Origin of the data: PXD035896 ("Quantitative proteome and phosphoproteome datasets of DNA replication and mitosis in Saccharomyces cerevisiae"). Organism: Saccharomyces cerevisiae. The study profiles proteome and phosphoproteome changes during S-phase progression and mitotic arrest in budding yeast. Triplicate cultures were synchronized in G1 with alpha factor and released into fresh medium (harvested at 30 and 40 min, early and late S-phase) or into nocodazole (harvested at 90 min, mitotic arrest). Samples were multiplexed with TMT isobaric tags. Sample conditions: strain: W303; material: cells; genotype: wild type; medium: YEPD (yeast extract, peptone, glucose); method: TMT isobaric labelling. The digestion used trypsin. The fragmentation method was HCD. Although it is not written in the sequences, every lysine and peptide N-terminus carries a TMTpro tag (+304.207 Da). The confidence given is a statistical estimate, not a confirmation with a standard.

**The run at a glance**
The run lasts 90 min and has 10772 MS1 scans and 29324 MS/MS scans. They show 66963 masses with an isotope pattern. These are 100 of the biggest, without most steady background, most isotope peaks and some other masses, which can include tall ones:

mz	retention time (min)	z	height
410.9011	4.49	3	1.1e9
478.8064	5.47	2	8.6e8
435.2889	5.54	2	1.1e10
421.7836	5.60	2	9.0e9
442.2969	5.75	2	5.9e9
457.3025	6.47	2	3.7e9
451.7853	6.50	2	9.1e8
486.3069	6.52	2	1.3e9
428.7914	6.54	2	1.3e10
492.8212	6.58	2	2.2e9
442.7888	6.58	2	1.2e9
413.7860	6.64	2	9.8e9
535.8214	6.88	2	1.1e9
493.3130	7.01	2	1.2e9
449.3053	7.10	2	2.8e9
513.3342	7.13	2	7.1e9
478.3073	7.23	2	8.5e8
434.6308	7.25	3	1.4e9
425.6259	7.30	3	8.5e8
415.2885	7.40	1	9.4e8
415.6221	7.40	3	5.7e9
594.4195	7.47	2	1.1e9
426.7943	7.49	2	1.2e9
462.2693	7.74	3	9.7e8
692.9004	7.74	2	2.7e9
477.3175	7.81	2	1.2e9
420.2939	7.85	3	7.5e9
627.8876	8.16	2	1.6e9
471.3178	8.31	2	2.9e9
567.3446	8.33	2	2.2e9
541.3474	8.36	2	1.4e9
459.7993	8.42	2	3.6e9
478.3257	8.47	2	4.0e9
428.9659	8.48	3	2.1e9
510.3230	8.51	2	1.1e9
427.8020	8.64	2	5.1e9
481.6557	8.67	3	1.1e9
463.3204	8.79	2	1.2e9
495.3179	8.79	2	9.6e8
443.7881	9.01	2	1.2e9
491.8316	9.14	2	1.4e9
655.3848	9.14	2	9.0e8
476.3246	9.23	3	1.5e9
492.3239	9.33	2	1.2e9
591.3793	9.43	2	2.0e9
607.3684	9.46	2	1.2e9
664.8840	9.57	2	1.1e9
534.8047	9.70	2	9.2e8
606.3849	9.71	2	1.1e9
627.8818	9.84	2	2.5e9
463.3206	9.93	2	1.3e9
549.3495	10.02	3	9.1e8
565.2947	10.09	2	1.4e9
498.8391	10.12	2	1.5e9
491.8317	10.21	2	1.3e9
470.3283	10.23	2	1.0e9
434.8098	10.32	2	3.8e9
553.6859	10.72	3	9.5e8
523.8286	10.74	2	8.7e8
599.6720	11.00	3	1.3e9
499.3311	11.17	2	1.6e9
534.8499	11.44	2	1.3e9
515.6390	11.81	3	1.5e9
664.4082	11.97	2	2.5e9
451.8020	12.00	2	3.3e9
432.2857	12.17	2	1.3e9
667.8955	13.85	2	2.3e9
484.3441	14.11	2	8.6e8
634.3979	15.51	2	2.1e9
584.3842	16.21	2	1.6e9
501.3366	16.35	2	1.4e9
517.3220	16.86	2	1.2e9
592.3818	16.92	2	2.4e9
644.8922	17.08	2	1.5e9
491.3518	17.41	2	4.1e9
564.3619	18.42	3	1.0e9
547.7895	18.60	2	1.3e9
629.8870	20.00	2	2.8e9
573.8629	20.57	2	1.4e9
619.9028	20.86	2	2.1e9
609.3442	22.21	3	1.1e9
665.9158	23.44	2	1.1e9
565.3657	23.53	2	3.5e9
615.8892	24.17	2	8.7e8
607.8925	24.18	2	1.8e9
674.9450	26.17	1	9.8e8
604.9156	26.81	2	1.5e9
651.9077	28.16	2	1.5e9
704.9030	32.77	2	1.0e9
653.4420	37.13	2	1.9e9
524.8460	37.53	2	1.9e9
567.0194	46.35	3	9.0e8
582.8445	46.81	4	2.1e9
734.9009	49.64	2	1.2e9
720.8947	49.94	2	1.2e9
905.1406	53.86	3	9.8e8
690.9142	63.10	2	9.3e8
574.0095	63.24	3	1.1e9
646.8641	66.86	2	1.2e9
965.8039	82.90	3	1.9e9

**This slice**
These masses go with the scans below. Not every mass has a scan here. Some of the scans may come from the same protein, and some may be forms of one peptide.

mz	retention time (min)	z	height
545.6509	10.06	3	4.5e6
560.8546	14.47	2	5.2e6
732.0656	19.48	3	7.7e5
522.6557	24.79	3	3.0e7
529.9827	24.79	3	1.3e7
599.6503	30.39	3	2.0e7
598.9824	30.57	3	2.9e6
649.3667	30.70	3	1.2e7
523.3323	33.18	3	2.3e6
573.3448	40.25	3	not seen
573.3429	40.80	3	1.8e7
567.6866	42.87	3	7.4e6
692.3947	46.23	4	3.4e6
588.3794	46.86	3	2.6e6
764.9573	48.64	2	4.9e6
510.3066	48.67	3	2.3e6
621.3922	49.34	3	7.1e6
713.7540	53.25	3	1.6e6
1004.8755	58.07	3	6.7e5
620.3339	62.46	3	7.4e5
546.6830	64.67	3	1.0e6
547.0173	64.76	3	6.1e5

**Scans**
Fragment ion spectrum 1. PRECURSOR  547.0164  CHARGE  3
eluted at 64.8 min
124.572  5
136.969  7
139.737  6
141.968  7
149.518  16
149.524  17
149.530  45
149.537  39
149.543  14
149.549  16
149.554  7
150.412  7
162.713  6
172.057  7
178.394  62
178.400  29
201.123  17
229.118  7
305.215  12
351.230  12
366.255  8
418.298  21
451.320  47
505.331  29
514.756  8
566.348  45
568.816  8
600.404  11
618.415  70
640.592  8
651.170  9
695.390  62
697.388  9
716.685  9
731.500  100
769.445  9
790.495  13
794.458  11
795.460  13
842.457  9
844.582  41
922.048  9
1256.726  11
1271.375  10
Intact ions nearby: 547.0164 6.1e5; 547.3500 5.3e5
Shortlist:
#1 LSLLLVEDK with an M+1 precursor	confident
Fragment assignments:
201.123  int. SL
229.118  int. VE
305.215  tag ion
418.298  b_1
451.320  y_1
505.331  b_2
566.348  y_2
600.404  b_3-H2O
618.415  b_3
695.390  y_3
731.500  b_4
794.458  y_4
795.460  y_4+i
844.582  b_5

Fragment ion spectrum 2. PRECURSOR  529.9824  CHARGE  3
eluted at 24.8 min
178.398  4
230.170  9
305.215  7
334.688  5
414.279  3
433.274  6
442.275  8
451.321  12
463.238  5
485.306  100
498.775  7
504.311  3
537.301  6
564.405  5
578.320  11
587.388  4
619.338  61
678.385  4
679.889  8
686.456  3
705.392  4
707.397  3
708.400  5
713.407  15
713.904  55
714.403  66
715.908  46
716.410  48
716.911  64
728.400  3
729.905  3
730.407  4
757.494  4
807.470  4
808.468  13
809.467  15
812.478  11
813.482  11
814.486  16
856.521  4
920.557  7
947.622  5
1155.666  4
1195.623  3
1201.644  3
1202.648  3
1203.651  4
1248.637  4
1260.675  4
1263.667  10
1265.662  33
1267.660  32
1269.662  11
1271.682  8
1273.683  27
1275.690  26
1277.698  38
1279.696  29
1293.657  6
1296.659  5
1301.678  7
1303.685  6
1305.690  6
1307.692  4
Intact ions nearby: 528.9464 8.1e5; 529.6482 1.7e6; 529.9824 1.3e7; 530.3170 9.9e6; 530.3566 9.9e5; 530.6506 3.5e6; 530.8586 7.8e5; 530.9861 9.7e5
Shortlist: not identified

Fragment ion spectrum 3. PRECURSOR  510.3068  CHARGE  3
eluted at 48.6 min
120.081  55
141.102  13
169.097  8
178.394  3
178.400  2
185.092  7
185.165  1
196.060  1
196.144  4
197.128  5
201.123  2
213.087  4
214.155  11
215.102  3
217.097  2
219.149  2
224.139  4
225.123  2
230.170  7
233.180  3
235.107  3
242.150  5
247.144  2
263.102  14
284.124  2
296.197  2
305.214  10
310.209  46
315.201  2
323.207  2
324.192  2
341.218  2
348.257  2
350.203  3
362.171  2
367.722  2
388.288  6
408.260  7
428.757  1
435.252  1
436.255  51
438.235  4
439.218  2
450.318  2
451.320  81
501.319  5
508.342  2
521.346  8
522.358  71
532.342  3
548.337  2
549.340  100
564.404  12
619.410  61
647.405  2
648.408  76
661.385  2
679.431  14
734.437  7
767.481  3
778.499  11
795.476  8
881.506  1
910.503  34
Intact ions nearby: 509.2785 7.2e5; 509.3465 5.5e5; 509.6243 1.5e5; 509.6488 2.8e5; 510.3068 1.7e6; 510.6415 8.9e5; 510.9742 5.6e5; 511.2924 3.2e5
Shortlist:
#1 MLVFDPAK	confident
Fragment assignments:
120.081  F immonium
141.102  int. PA-CO
169.097  int. PA
185.092  int. DP-CO
213.087  int. DP
219.149  int. VF-CO
235.107  int. FD-CO
247.144  int. VF
263.102  int. FD
284.124  int. DPA
305.214  tag ion
310.209  y_3(2+)
362.171  int. VFD
367.722  y_4(2+)
408.260  a_1
436.255  b_1
451.320  y_1
521.346  a_2
522.358  y_2
549.340  b_2
619.410  y_3
648.408  b_3
734.437  y_4
767.481  a_4
795.476  b_4
881.506  y_5
910.503  b_5

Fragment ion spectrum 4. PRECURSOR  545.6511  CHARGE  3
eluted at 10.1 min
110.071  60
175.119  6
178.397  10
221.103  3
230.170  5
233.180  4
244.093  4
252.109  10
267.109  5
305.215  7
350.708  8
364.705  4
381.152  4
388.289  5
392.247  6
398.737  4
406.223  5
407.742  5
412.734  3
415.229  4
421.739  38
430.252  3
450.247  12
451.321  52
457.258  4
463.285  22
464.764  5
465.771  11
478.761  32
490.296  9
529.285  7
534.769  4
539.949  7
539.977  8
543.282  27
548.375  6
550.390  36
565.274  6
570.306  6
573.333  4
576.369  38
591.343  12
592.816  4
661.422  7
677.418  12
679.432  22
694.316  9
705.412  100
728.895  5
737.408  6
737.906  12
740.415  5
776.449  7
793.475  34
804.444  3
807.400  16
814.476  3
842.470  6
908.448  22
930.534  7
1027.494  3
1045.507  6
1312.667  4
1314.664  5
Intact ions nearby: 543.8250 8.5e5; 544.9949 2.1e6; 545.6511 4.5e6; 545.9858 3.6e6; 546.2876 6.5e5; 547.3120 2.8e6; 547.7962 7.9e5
Shortlist:
#1 SALEHNEVK	confident
Fragment assignments:
110.071  H immonium
244.093  int. NE
252.109  int. HN
267.109  int. EH
305.215  tag ion
381.152  int. EHN
392.247  b_1
412.734  b_5-H2O(2+)
421.739  b_5(2+)
451.321  y_1
457.258  y_5-NH3(2+)
463.285  b_2
465.771  y_5(2+)
478.761  b_6(2+)
534.769  b_7-NH3(2+)
539.977  precursor-NH3(3+)
543.282  b_7(2+)
548.375  a_3
550.390  y_2
576.369  b_3
592.816  b_8(2+)
661.422  y_3-H2O
677.418  a_4
679.432  y_3
705.412  b_4
776.449  y_4-NH3
793.475  y_4
814.476  a_5
842.470  b_5
930.534  y_5

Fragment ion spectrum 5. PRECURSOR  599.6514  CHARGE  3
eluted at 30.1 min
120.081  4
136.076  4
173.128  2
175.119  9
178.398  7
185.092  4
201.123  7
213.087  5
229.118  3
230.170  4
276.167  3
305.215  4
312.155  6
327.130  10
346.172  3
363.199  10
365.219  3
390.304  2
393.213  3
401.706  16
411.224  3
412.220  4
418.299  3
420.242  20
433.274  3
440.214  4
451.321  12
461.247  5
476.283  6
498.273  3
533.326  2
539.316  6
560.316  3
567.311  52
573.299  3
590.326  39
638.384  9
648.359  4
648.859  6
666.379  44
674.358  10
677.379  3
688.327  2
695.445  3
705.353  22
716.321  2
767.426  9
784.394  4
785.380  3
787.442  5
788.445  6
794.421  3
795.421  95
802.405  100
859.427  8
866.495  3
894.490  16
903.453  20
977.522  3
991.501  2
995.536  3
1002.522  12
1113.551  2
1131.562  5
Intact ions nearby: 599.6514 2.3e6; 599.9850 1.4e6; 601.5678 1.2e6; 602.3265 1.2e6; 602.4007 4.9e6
Shortlist:
#1 DFVEVTPDNISTR	confident
Fragment assignments:
120.081  F immonium
173.128  int. VT-CO
175.119  y_1
185.092  int. PD-CO
201.123  int. VT
213.087  int. PD
229.118  int. VE
276.167  y_2
305.215  tag ion
327.130  int. PDN
346.172  y_3-NH3
363.199  y_3
401.706  y_7(2+)
420.242  b_1
440.214  int. PDNI
476.283  y_4
539.316  a_2
567.311  b_2
573.299  y_5-NH3
590.326  y_5
638.384  a_3
666.379  b_3
688.327  y_6-NH3
705.353  y_6
767.426  a_4
784.394  y_7-H2O
785.380  y_7-NH3
795.421  b_4
802.405  y_7
866.495  a_5
894.490  b_5
903.453  y_8
977.522  b_6-H2O
995.536  b_6
1002.522  y_9
1113.551  y_10-H2O
1131.562  y_10

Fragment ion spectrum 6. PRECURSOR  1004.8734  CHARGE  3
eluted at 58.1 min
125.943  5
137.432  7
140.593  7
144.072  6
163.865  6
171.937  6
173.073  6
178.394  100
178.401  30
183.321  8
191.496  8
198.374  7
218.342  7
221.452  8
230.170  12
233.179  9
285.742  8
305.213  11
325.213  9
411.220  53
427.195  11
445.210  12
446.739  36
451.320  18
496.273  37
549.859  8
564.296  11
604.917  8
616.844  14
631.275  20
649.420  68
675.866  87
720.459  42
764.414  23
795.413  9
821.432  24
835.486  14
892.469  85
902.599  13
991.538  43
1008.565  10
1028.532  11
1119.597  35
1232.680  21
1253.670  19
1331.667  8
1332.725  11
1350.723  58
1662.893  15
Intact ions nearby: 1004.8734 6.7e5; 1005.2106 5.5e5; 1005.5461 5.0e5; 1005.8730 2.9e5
Shortlist:
#1 SGDSLGAVQLLTTDPPYSADAPTK	confident
Fragment assignments:
305.213  tag ion
325.213  y_3(2+)
445.210  int. PPYS
451.320  y_1
564.296  b_3
631.275  int. PPYSAD
649.420  y_3
675.866  y_10(2+)
720.459  y_4
764.414  b_5
821.432  b_6
835.486  y_5
892.469  b_7
991.538  b_8
1119.597  b_9
1232.680  b_10
1253.670  y_9
1350.723  y_10
1662.893  b_14

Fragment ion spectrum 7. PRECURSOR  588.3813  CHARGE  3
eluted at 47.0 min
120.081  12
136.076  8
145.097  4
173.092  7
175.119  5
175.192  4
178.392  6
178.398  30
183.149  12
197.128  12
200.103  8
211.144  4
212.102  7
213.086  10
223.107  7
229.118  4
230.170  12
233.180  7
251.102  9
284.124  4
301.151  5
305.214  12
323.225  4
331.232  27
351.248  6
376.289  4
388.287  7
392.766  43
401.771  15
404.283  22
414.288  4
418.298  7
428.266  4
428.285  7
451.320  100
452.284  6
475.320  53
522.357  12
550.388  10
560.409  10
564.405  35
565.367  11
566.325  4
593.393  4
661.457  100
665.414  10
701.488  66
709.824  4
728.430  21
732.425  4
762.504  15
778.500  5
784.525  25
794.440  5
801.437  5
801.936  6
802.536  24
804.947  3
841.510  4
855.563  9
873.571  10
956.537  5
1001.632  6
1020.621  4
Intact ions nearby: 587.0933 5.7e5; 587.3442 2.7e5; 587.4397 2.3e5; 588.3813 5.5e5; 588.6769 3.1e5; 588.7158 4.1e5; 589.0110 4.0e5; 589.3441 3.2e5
Shortlist:
#1 VAIITAQTPLK	confident
Fragment assignments:
145.097  int. TA-CO
173.092  int. TA
183.149  int. PL-CO
200.103  int. AQ
211.144  int. PL
301.151  int. TAQ
305.214  tag ion
331.232  y_3(2+)
376.289  a_1
404.283  b_1
451.320  y_1
475.320  b_2
560.409  a_3
564.405  y_2
661.457  y_3
701.488  b_4
762.504  y_4
784.525  b_5-H2O
802.536  b_5
855.563  b_6-H2O
873.571  b_6
1001.632  b_7

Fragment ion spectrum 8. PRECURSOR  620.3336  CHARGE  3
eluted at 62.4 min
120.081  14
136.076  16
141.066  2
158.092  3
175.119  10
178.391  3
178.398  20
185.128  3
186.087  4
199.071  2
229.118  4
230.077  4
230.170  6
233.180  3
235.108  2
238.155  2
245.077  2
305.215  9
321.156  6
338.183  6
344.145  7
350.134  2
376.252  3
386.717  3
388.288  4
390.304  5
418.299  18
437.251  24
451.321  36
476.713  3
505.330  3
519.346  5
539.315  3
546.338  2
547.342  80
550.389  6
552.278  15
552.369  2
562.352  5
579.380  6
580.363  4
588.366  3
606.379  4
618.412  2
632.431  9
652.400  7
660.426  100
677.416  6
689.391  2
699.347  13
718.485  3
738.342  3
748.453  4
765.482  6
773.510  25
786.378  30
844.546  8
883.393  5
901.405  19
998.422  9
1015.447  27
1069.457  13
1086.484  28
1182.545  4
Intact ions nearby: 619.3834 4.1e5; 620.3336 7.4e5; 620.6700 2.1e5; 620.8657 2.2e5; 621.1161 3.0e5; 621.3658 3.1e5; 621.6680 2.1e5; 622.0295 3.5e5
Shortlist:
#1 LEILANDSFDVYR	confident
Fragment assignments:
120.081  F immonium
136.076  Y immonium
158.092  y_1-NH3
175.119  y_1
185.128  int. LA
186.087  int. AN
230.077  int. ND
235.108  int. SF
305.215  tag ion
321.156  y_2-NH3
338.183  y_2
350.134  int. DSF
390.304  a_1
418.299  b_1
437.251  y_3
519.346  a_2
547.342  b_2
552.278  y_4
632.431  a_3
660.426  b_3
699.347  y_5
773.510  b_4
786.378  y_6
844.546  b_5
883.393  y_7-H2O
901.405  y_7
998.422  y_8-NH3
1015.447  y_8
1069.457  y_9-NH3
1086.484  y_9
1182.545  y_10-NH3

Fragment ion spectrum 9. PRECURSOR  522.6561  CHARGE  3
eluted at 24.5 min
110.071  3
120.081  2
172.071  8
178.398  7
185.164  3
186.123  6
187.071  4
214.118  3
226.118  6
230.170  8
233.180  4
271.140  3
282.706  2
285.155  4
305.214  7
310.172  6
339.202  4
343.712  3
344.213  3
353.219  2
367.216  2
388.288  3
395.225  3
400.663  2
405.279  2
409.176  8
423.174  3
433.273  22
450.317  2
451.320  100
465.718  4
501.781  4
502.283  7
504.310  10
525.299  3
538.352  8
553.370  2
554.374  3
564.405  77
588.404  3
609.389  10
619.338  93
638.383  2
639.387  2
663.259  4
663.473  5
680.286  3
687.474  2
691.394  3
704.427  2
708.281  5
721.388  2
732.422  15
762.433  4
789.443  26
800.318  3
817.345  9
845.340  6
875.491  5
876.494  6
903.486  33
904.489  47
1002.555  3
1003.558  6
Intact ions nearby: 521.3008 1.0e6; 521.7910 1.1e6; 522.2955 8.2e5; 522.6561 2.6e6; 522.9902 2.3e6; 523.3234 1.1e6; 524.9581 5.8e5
Shortlist:
#1 QADIGNVIK	confident
Fragment assignments:
172.071  int. GN
186.123  int. NV-CO
187.071  int. AD
214.118  int. NV
271.140  int. GNV
282.706  y_2(2+)
285.155  int. IGN
305.214  tag ion
405.279  a_1
433.273  b_1
451.320  y_1
504.310  b_2
564.405  y_2
619.338  b_3
663.473  y_3
704.427  a_4
732.422  b_4
789.443  b_5
875.491  a_6
903.486  b_6
1002.555  b_7

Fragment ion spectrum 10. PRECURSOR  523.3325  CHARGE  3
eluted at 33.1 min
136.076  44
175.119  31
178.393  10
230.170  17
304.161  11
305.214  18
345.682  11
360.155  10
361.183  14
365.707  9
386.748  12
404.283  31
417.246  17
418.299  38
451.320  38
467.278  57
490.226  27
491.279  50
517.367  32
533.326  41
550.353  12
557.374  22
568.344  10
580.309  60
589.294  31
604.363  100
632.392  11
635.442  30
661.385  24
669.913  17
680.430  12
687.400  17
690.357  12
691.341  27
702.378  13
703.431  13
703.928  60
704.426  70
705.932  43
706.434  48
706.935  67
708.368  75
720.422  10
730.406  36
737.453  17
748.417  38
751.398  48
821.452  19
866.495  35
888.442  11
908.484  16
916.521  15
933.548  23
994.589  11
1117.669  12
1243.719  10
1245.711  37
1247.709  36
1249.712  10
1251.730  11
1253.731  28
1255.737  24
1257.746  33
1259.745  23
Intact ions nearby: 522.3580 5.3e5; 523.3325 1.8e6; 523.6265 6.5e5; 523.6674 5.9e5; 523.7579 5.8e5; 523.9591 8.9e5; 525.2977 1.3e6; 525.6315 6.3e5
Shortlist:
#1 IRPFDIAK	probable
Fragment assignments:
305.214  tag ion
418.299  b_1
451.320  y_1
467.278  b_5(2+)
557.374  b_2-NH3
635.442  y_3
916.521  b_5-NH3
933.548  b_5
994.589  y_6
1117.669  b_7

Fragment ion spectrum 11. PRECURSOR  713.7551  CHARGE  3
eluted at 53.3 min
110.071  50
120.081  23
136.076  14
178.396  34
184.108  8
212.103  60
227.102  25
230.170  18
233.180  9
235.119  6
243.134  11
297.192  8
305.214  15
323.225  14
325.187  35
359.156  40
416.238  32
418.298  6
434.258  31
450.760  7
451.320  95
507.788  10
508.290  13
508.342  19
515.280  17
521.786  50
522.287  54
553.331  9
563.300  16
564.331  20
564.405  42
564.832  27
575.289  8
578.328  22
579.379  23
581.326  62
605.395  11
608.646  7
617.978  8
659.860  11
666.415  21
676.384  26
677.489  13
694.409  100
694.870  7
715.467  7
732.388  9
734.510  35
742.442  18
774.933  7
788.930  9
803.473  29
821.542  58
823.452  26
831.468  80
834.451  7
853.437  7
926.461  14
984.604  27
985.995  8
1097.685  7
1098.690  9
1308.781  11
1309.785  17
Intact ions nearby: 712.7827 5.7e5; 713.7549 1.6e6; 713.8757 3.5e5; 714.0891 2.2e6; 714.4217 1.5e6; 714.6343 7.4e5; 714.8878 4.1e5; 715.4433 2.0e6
Shortlist:
#1 EFIHPNLYSGLIK	confident
Fragment assignments:
110.071  H immonium
120.081  F immonium
136.076  Y immonium
184.108  int. PN-CO
212.103  int. PN
235.119  int. HP
305.214  tag ion
325.187  int. PNL
416.238  b_4(2+)
434.258  b_1
451.320  y_1
521.786  b_6(2+)
522.287  b_6(2+)+i
553.331  a_2
564.405  y_2
578.328  b_7(2+)
581.326  b_2
659.860  b_8(2+)
666.415  a_3
677.489  y_3
694.409  b_3
734.510  y_4
803.473  a_4
821.542  y_5
831.468  b_4
984.604  y_6
1097.685  y_7
1098.690  y_7+i
1308.781  y_9
1309.785  y_9+i

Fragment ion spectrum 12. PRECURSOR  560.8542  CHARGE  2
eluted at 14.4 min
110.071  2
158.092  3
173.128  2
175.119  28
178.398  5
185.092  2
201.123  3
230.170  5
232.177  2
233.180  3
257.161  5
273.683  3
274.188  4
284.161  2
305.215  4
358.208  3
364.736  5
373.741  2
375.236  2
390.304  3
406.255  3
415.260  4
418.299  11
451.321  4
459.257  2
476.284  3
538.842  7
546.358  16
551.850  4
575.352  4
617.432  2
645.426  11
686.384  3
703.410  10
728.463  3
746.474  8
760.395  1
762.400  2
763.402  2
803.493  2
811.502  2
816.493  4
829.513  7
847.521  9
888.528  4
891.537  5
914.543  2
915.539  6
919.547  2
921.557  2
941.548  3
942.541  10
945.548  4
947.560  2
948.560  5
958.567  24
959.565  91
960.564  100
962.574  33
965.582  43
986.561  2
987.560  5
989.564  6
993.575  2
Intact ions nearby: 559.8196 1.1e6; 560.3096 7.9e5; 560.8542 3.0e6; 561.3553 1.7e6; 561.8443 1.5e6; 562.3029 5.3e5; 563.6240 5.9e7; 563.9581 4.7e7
Shortlist:
#1 LQVTTVR	confident
Fragment assignments:
158.092  y_1-NH3
175.119  y_1
257.161  y_2-NH3
274.188  y_2
305.215  tag ion
358.208  y_3-NH3
375.236  y_3
390.304  a_1
418.299  b_1
459.257  y_4-NH3
476.284  y_4
546.358  b_2
551.850  precursor-H2O(2+)
575.352  y_5
617.432  a_3
645.426  b_3
686.384  y_6-NH3
703.410  y_6
728.463  b_4-H2O
746.474  b_4
829.513  b_5-H2O
847.521  b_5

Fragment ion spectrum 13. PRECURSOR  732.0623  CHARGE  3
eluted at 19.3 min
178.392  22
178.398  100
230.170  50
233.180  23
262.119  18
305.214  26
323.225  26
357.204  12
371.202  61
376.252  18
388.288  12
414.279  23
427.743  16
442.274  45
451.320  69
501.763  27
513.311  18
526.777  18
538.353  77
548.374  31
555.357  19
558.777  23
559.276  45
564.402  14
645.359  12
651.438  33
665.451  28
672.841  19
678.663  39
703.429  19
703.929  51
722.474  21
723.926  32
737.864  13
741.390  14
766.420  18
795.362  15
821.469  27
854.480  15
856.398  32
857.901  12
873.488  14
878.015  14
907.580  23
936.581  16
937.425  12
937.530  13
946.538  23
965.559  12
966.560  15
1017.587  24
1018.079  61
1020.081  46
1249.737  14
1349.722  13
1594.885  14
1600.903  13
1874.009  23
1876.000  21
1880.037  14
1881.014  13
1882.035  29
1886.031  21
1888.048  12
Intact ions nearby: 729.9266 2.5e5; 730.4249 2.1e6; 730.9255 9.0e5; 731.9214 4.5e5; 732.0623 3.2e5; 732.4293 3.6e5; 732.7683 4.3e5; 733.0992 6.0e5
Shortlist:
#1 AHNNIM[Oxidation]DINEAISK	confident
Fragment assignments:
305.214  tag ion
371.202  b_4(2+)
376.252  b_1
427.743  b_5(2+)
451.320  y_1
513.311  b_2
538.353  y_2
558.777  b_7(2+)
651.438  y_3
722.474  y_4
741.390  b_4
854.480  b_5
965.559  y_6
966.560  y_6+i

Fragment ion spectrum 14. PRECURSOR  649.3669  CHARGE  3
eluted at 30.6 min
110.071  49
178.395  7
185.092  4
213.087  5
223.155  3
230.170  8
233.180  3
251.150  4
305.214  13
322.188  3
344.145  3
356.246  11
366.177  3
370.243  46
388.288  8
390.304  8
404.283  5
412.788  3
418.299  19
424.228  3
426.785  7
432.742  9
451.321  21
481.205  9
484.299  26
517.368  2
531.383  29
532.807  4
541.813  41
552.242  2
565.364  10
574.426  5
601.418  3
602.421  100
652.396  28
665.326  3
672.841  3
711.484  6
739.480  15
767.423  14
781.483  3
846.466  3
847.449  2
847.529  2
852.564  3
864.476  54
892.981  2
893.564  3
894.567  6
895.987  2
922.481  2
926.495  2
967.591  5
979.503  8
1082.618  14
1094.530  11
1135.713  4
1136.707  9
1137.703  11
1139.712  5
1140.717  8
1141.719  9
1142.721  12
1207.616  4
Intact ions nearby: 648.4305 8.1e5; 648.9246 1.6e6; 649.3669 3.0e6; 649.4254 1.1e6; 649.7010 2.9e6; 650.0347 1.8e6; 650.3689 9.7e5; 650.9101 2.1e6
Shortlist:
#1 ILAHLDDPDSNK	confident
Fragment assignments:
110.071  H immonium
185.092  int. DP-CO
213.087  int. DP
223.155  int. HL-CO
251.150  int. HL
305.214  tag ion
322.188  int. LAH
344.145  int. LDD
366.177  int. HLD
370.243  b_4(2+)
390.304  a_1
418.299  b_1
424.228  y_5-NH3(2+)
426.785  b_5(2+)
432.742  y_5(2+)
451.321  y_1
481.205  int. HLDD
484.299  b_6(2+)
531.383  b_2
532.807  b_7-H2O(2+)
541.813  b_7(2+)
565.364  y_2
574.426  a_3
602.421  b_3
652.396  y_3
672.841  y_9(2+)
711.484  a_4
739.480  b_4
767.423  y_4
846.466  y_5-H2O
847.449  y_5-NH3
852.564  b_5
864.476  y_5
967.591  b_6
979.503  y_6
1082.618  b_7
1094.530  y_7
1207.616  y_8

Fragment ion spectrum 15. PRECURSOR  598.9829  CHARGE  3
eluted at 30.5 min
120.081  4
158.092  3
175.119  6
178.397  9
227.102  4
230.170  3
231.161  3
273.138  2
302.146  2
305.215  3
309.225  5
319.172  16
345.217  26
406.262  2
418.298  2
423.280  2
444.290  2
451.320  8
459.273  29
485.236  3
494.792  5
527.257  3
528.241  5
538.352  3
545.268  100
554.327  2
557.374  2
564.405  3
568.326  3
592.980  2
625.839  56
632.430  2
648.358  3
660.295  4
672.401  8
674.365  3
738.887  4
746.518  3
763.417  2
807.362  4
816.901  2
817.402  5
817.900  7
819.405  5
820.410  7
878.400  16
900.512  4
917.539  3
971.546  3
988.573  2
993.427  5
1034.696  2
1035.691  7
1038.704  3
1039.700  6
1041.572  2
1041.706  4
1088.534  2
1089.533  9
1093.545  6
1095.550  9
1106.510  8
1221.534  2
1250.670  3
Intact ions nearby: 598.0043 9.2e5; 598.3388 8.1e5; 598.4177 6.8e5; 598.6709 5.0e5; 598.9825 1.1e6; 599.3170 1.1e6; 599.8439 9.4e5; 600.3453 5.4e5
Shortlist:
#1 RIDIDAFDPESGR	confident
Fragment assignments:
120.081  F immonium
158.092  y_1-NH3
175.119  y_1
227.102  int. PE
231.161  b_1(2+)
273.138  y_5(2+)
302.146  y_3-NH3
305.215  tag ion
319.172  y_3
345.217  b_3(2+)
459.273  b_5(2+)
494.792  b_6(2+)
527.257  y_5-H2O
528.241  y_5-NH3
545.268  y_5
557.374  b_2-NH3
568.326  b_7(2+)
592.980  precursor-H2O(3+)
625.839  b_8(2+)
660.295  y_6
672.401  b_3-NH3
674.365  b_9(2+)
738.887  b_10(2+)
807.362  y_7
878.400  y_8
900.512  b_5-NH3
917.539  b_5
971.546  b_6-NH3
988.573  b_6
993.427  y_9
1106.510  y_10
1221.534  y_11
1250.670  b_8

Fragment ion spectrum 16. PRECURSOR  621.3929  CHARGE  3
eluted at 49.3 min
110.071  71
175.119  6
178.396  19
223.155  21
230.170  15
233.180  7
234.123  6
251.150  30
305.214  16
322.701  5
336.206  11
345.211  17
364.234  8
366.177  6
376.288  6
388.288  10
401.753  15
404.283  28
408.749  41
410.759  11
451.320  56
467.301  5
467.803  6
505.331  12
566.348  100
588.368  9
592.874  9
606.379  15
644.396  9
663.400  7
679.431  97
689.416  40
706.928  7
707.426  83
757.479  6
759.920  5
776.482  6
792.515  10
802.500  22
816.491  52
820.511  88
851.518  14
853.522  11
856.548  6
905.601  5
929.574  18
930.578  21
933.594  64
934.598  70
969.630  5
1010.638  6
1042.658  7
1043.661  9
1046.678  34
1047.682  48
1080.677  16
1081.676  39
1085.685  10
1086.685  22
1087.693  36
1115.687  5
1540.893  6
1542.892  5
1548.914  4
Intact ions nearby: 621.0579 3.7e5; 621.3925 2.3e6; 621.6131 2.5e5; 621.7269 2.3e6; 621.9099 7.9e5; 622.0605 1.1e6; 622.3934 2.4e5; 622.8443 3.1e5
Shortlist:
#1 VTTTIILHLDK	confident
Fragment assignments:
110.071  H immonium
223.155  int. LH-CO
251.150  int. LH
305.214  tag ion
364.234  int. ILH
366.177  int. HLD
376.288  a_1
404.283  b_1
408.749  y_4(2+)
451.320  y_1
505.331  b_2
566.348  y_2
588.368  b_3-H2O
606.379  b_3
679.431  y_3
689.416  b_4-H2O
707.426  b_4
792.515  a_5
802.500  b_5-H2O
816.491  y_4
820.511  b_5
905.601  a_6
929.574  y_5
930.578  y_5+i
933.594  b_6
934.598  b_6+i
1042.658  y_6
1043.661  y_6+i
1046.678  b_7

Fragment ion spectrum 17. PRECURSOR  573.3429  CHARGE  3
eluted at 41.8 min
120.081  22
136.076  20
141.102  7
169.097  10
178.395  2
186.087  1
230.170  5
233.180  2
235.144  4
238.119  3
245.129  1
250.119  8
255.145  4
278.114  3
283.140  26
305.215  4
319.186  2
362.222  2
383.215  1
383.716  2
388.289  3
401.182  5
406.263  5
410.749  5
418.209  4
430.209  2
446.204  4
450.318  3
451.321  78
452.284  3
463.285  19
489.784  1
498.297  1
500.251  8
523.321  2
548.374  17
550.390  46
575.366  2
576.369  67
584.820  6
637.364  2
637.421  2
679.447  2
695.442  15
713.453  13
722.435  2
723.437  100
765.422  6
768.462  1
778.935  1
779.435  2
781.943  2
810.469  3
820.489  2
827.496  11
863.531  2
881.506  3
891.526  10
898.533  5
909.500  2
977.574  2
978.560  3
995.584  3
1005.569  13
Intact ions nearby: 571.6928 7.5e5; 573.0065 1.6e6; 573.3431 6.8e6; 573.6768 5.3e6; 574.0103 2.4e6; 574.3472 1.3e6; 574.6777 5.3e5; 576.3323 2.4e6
Shortlist:
#1 TGIFPANYVK	confident
Fragment assignments:
120.081  F immonium
136.076  Y immonium
141.102  int. PA-CO
169.097  int. PA
186.087  int. AN
245.129  int. FP
250.119  int. NY-CO
278.114  int. NY
283.140  int. PAN
305.215  tag ion
406.263  b_1
430.209  int. FPAN
446.204  int. PANY
451.321  y_1
463.285  b_2
489.784  y_6-NH3(2+)
498.297  y_6(2+)
548.374  a_3
550.390  y_2
576.369  b_3
695.442  y_3-H2O
713.453  y_3
723.437  b_4
810.469  y_4-NH3
820.489  b_5
827.496  y_4
863.531  a_6
881.506  y_5-NH3
891.526  b_6
898.533  y_5
977.574  a_7
978.560  y_6-NH3
995.584  y_6
1005.569  b_7

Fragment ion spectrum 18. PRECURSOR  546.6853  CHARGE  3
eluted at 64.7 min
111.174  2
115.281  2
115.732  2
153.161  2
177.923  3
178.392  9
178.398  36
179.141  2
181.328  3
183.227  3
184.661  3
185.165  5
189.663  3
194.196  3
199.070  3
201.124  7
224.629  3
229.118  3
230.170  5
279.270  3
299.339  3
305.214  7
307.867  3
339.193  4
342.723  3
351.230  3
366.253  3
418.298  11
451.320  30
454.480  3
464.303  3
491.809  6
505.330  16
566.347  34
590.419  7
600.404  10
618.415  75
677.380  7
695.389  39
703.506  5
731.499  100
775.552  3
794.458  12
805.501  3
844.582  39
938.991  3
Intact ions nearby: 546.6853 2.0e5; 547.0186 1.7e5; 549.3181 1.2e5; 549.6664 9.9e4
Shortlist:
#1 LSLLLVEDK	confident
Fragment assignments:
201.124  int. SL
229.118  int. VE
305.214  tag ion
339.193  y_3-H2O(2+)
418.298  b_1
451.320  y_1
505.330  b_2
566.347  y_2
590.419  a_3
600.404  b_3-H2O
618.415  b_3
677.380  y_3-H2O
695.389  y_3
703.506  a_4
731.499  b_4
794.458  y_4
844.582  b_5

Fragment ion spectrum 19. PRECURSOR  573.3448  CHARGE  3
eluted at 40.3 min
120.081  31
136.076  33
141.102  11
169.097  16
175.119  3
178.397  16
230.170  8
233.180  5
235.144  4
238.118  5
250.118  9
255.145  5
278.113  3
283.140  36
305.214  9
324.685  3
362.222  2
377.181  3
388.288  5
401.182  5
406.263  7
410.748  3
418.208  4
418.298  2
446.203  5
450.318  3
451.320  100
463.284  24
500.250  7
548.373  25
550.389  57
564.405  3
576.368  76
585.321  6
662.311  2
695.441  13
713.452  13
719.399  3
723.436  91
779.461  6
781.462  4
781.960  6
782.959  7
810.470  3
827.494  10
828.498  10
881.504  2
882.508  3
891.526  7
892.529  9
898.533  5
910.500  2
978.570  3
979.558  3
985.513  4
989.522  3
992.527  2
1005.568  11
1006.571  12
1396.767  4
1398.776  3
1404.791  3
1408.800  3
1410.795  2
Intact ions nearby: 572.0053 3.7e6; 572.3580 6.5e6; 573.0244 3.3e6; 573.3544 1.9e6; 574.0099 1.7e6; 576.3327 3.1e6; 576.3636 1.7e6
The same precursor as scan 17, but 2 min earlier. The peaks in common include scan 17's b_4, b_6, b_7, y_1, y_2, y_3, y_4 and y_5.
Shortlist:
#1 TGIFPANYVK	confident
Fragment assignments:
120.081  F immonium
136.076  Y immonium
141.102  int. PA-CO
169.097  int. PA
250.118  int. NY-CO
278.113  int. NY
283.140  int. PAN
305.214  tag ion
377.181  int. NYV
406.263  b_1
446.203  int. PANY
451.320  y_1
463.284  b_2
548.373  a_3
550.389  y_2
576.368  b_3
695.441  y_3-H2O
713.452  y_3
723.436  b_4
810.470  y_4-NH3
827.494  y_4
881.504  y_5-NH3
891.526  b_6
898.533  y_5
1005.568  b_7
1006.571  b_7+i

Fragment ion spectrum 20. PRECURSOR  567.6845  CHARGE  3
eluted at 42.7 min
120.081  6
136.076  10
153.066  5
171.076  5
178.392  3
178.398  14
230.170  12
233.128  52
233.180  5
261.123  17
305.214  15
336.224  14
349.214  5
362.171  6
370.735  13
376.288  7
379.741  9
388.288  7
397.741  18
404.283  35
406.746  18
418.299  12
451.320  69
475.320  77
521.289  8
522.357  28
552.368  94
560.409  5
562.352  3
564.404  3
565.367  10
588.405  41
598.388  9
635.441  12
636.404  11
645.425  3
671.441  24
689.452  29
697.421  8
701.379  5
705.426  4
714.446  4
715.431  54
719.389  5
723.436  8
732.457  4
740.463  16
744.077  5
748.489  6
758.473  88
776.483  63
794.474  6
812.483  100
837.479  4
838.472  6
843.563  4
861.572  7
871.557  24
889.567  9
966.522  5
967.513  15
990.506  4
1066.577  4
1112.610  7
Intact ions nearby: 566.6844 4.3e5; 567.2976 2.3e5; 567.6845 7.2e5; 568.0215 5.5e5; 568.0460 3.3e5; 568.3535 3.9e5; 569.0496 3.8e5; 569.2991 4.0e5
Shortlist:
#1 VALTSIPYTK	confident
Fragment assignments:
136.076  Y immonium
233.128  int. PY-CO
261.123  int. PY
305.214  tag ion
349.214  y_3-H2O(2+)
362.171  int. PYT
376.288  a_1
397.741  y_4-H2O(2+)
404.283  b_1
406.746  y_4(2+)
451.320  y_1
475.320  b_2
552.368  y_2
560.409  a_3
588.405  b_3
671.441  b_4-H2O
689.452  b_4
697.421  y_3-H2O
715.431  y_3
748.489  a_5
758.473  b_5-H2O
776.483  b_5
794.474  y_4-H2O
812.483  y_4
861.572  a_6
871.557  b_6-H2O
889.567  b_6

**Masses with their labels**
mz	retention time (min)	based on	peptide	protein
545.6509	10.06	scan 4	SALEHNEVK	PHO88
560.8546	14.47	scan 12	LQVTTVR	PHO88
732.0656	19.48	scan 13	AHNNIM[Oxidation]DINEAISK	MRPS8
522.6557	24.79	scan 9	QADIGNVIK	ARC15
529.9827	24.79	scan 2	not assigned	-
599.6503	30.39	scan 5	DFVEVTPDNISTR	MRPS8
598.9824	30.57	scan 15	RIDIDAFDPESGR	ARC15
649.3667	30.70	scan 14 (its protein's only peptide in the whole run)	ILAHLDDPDSNK	MTR2 (rests on one peptide)
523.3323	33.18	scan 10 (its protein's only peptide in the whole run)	IRPFDIAK	TIM54 (rests on one peptide)
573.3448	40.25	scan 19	TGIFPANYVK	PIN3
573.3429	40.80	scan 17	TGIFPANYVK	PIN3
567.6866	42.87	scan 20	VALTSIPYTK	MRPS8
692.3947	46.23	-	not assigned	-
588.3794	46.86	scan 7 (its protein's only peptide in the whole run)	VAIITAQTPLK	GAP1 (rests on one peptide)
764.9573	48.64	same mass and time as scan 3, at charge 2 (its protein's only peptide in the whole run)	MLVFDPAK	FUS3 (rests on one peptide)
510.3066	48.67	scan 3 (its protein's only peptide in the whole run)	MLVFDPAK	FUS3 (rests on one peptide)
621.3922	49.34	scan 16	VTTTIILHLDK	CAP2
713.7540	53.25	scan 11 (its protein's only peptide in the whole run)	EFIHPNLYSGLIK	RMD9 (rests on one peptide)
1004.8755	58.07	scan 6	SGDSLGAVQLLTTDPPYSADAPTK	ARC15
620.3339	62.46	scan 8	LEILANDSFDVYR	CAP2
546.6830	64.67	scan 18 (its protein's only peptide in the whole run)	LSLLLVEDK	SKI6 (rests on one peptide)
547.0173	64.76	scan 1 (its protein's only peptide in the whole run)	LSLLLVEDK with an M+1 precursor	SKI6 (rests on one peptide)

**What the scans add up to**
- Scans 4 and 12: 2 peptides of SRP-independent targeting protein 3 (PHO88, P38264). These scans cover residues 79-85 and 129-137 of its 188 residues.
- Scans 5, 13 and 20: 3 peptides of Small ribosomal subunit protein uS8m (MRPS8, Q03799). These scans cover residues 21-30, 59-71 and 131-144 of its 155 residues.
- Scans 6, 9 and 15: 3 peptides of Actin-related protein 2/3 complex subunit 5 (ARC15, P40518). These scans cover residues 7-19, 51-74 and 90-98 of its 154 residues.
- Scans 8 and 16: 2 peptides of F-actin-capping protein subunit beta (CAP2, P13517). These scans cover residues 102-114 and 178-188 of its 287 residues.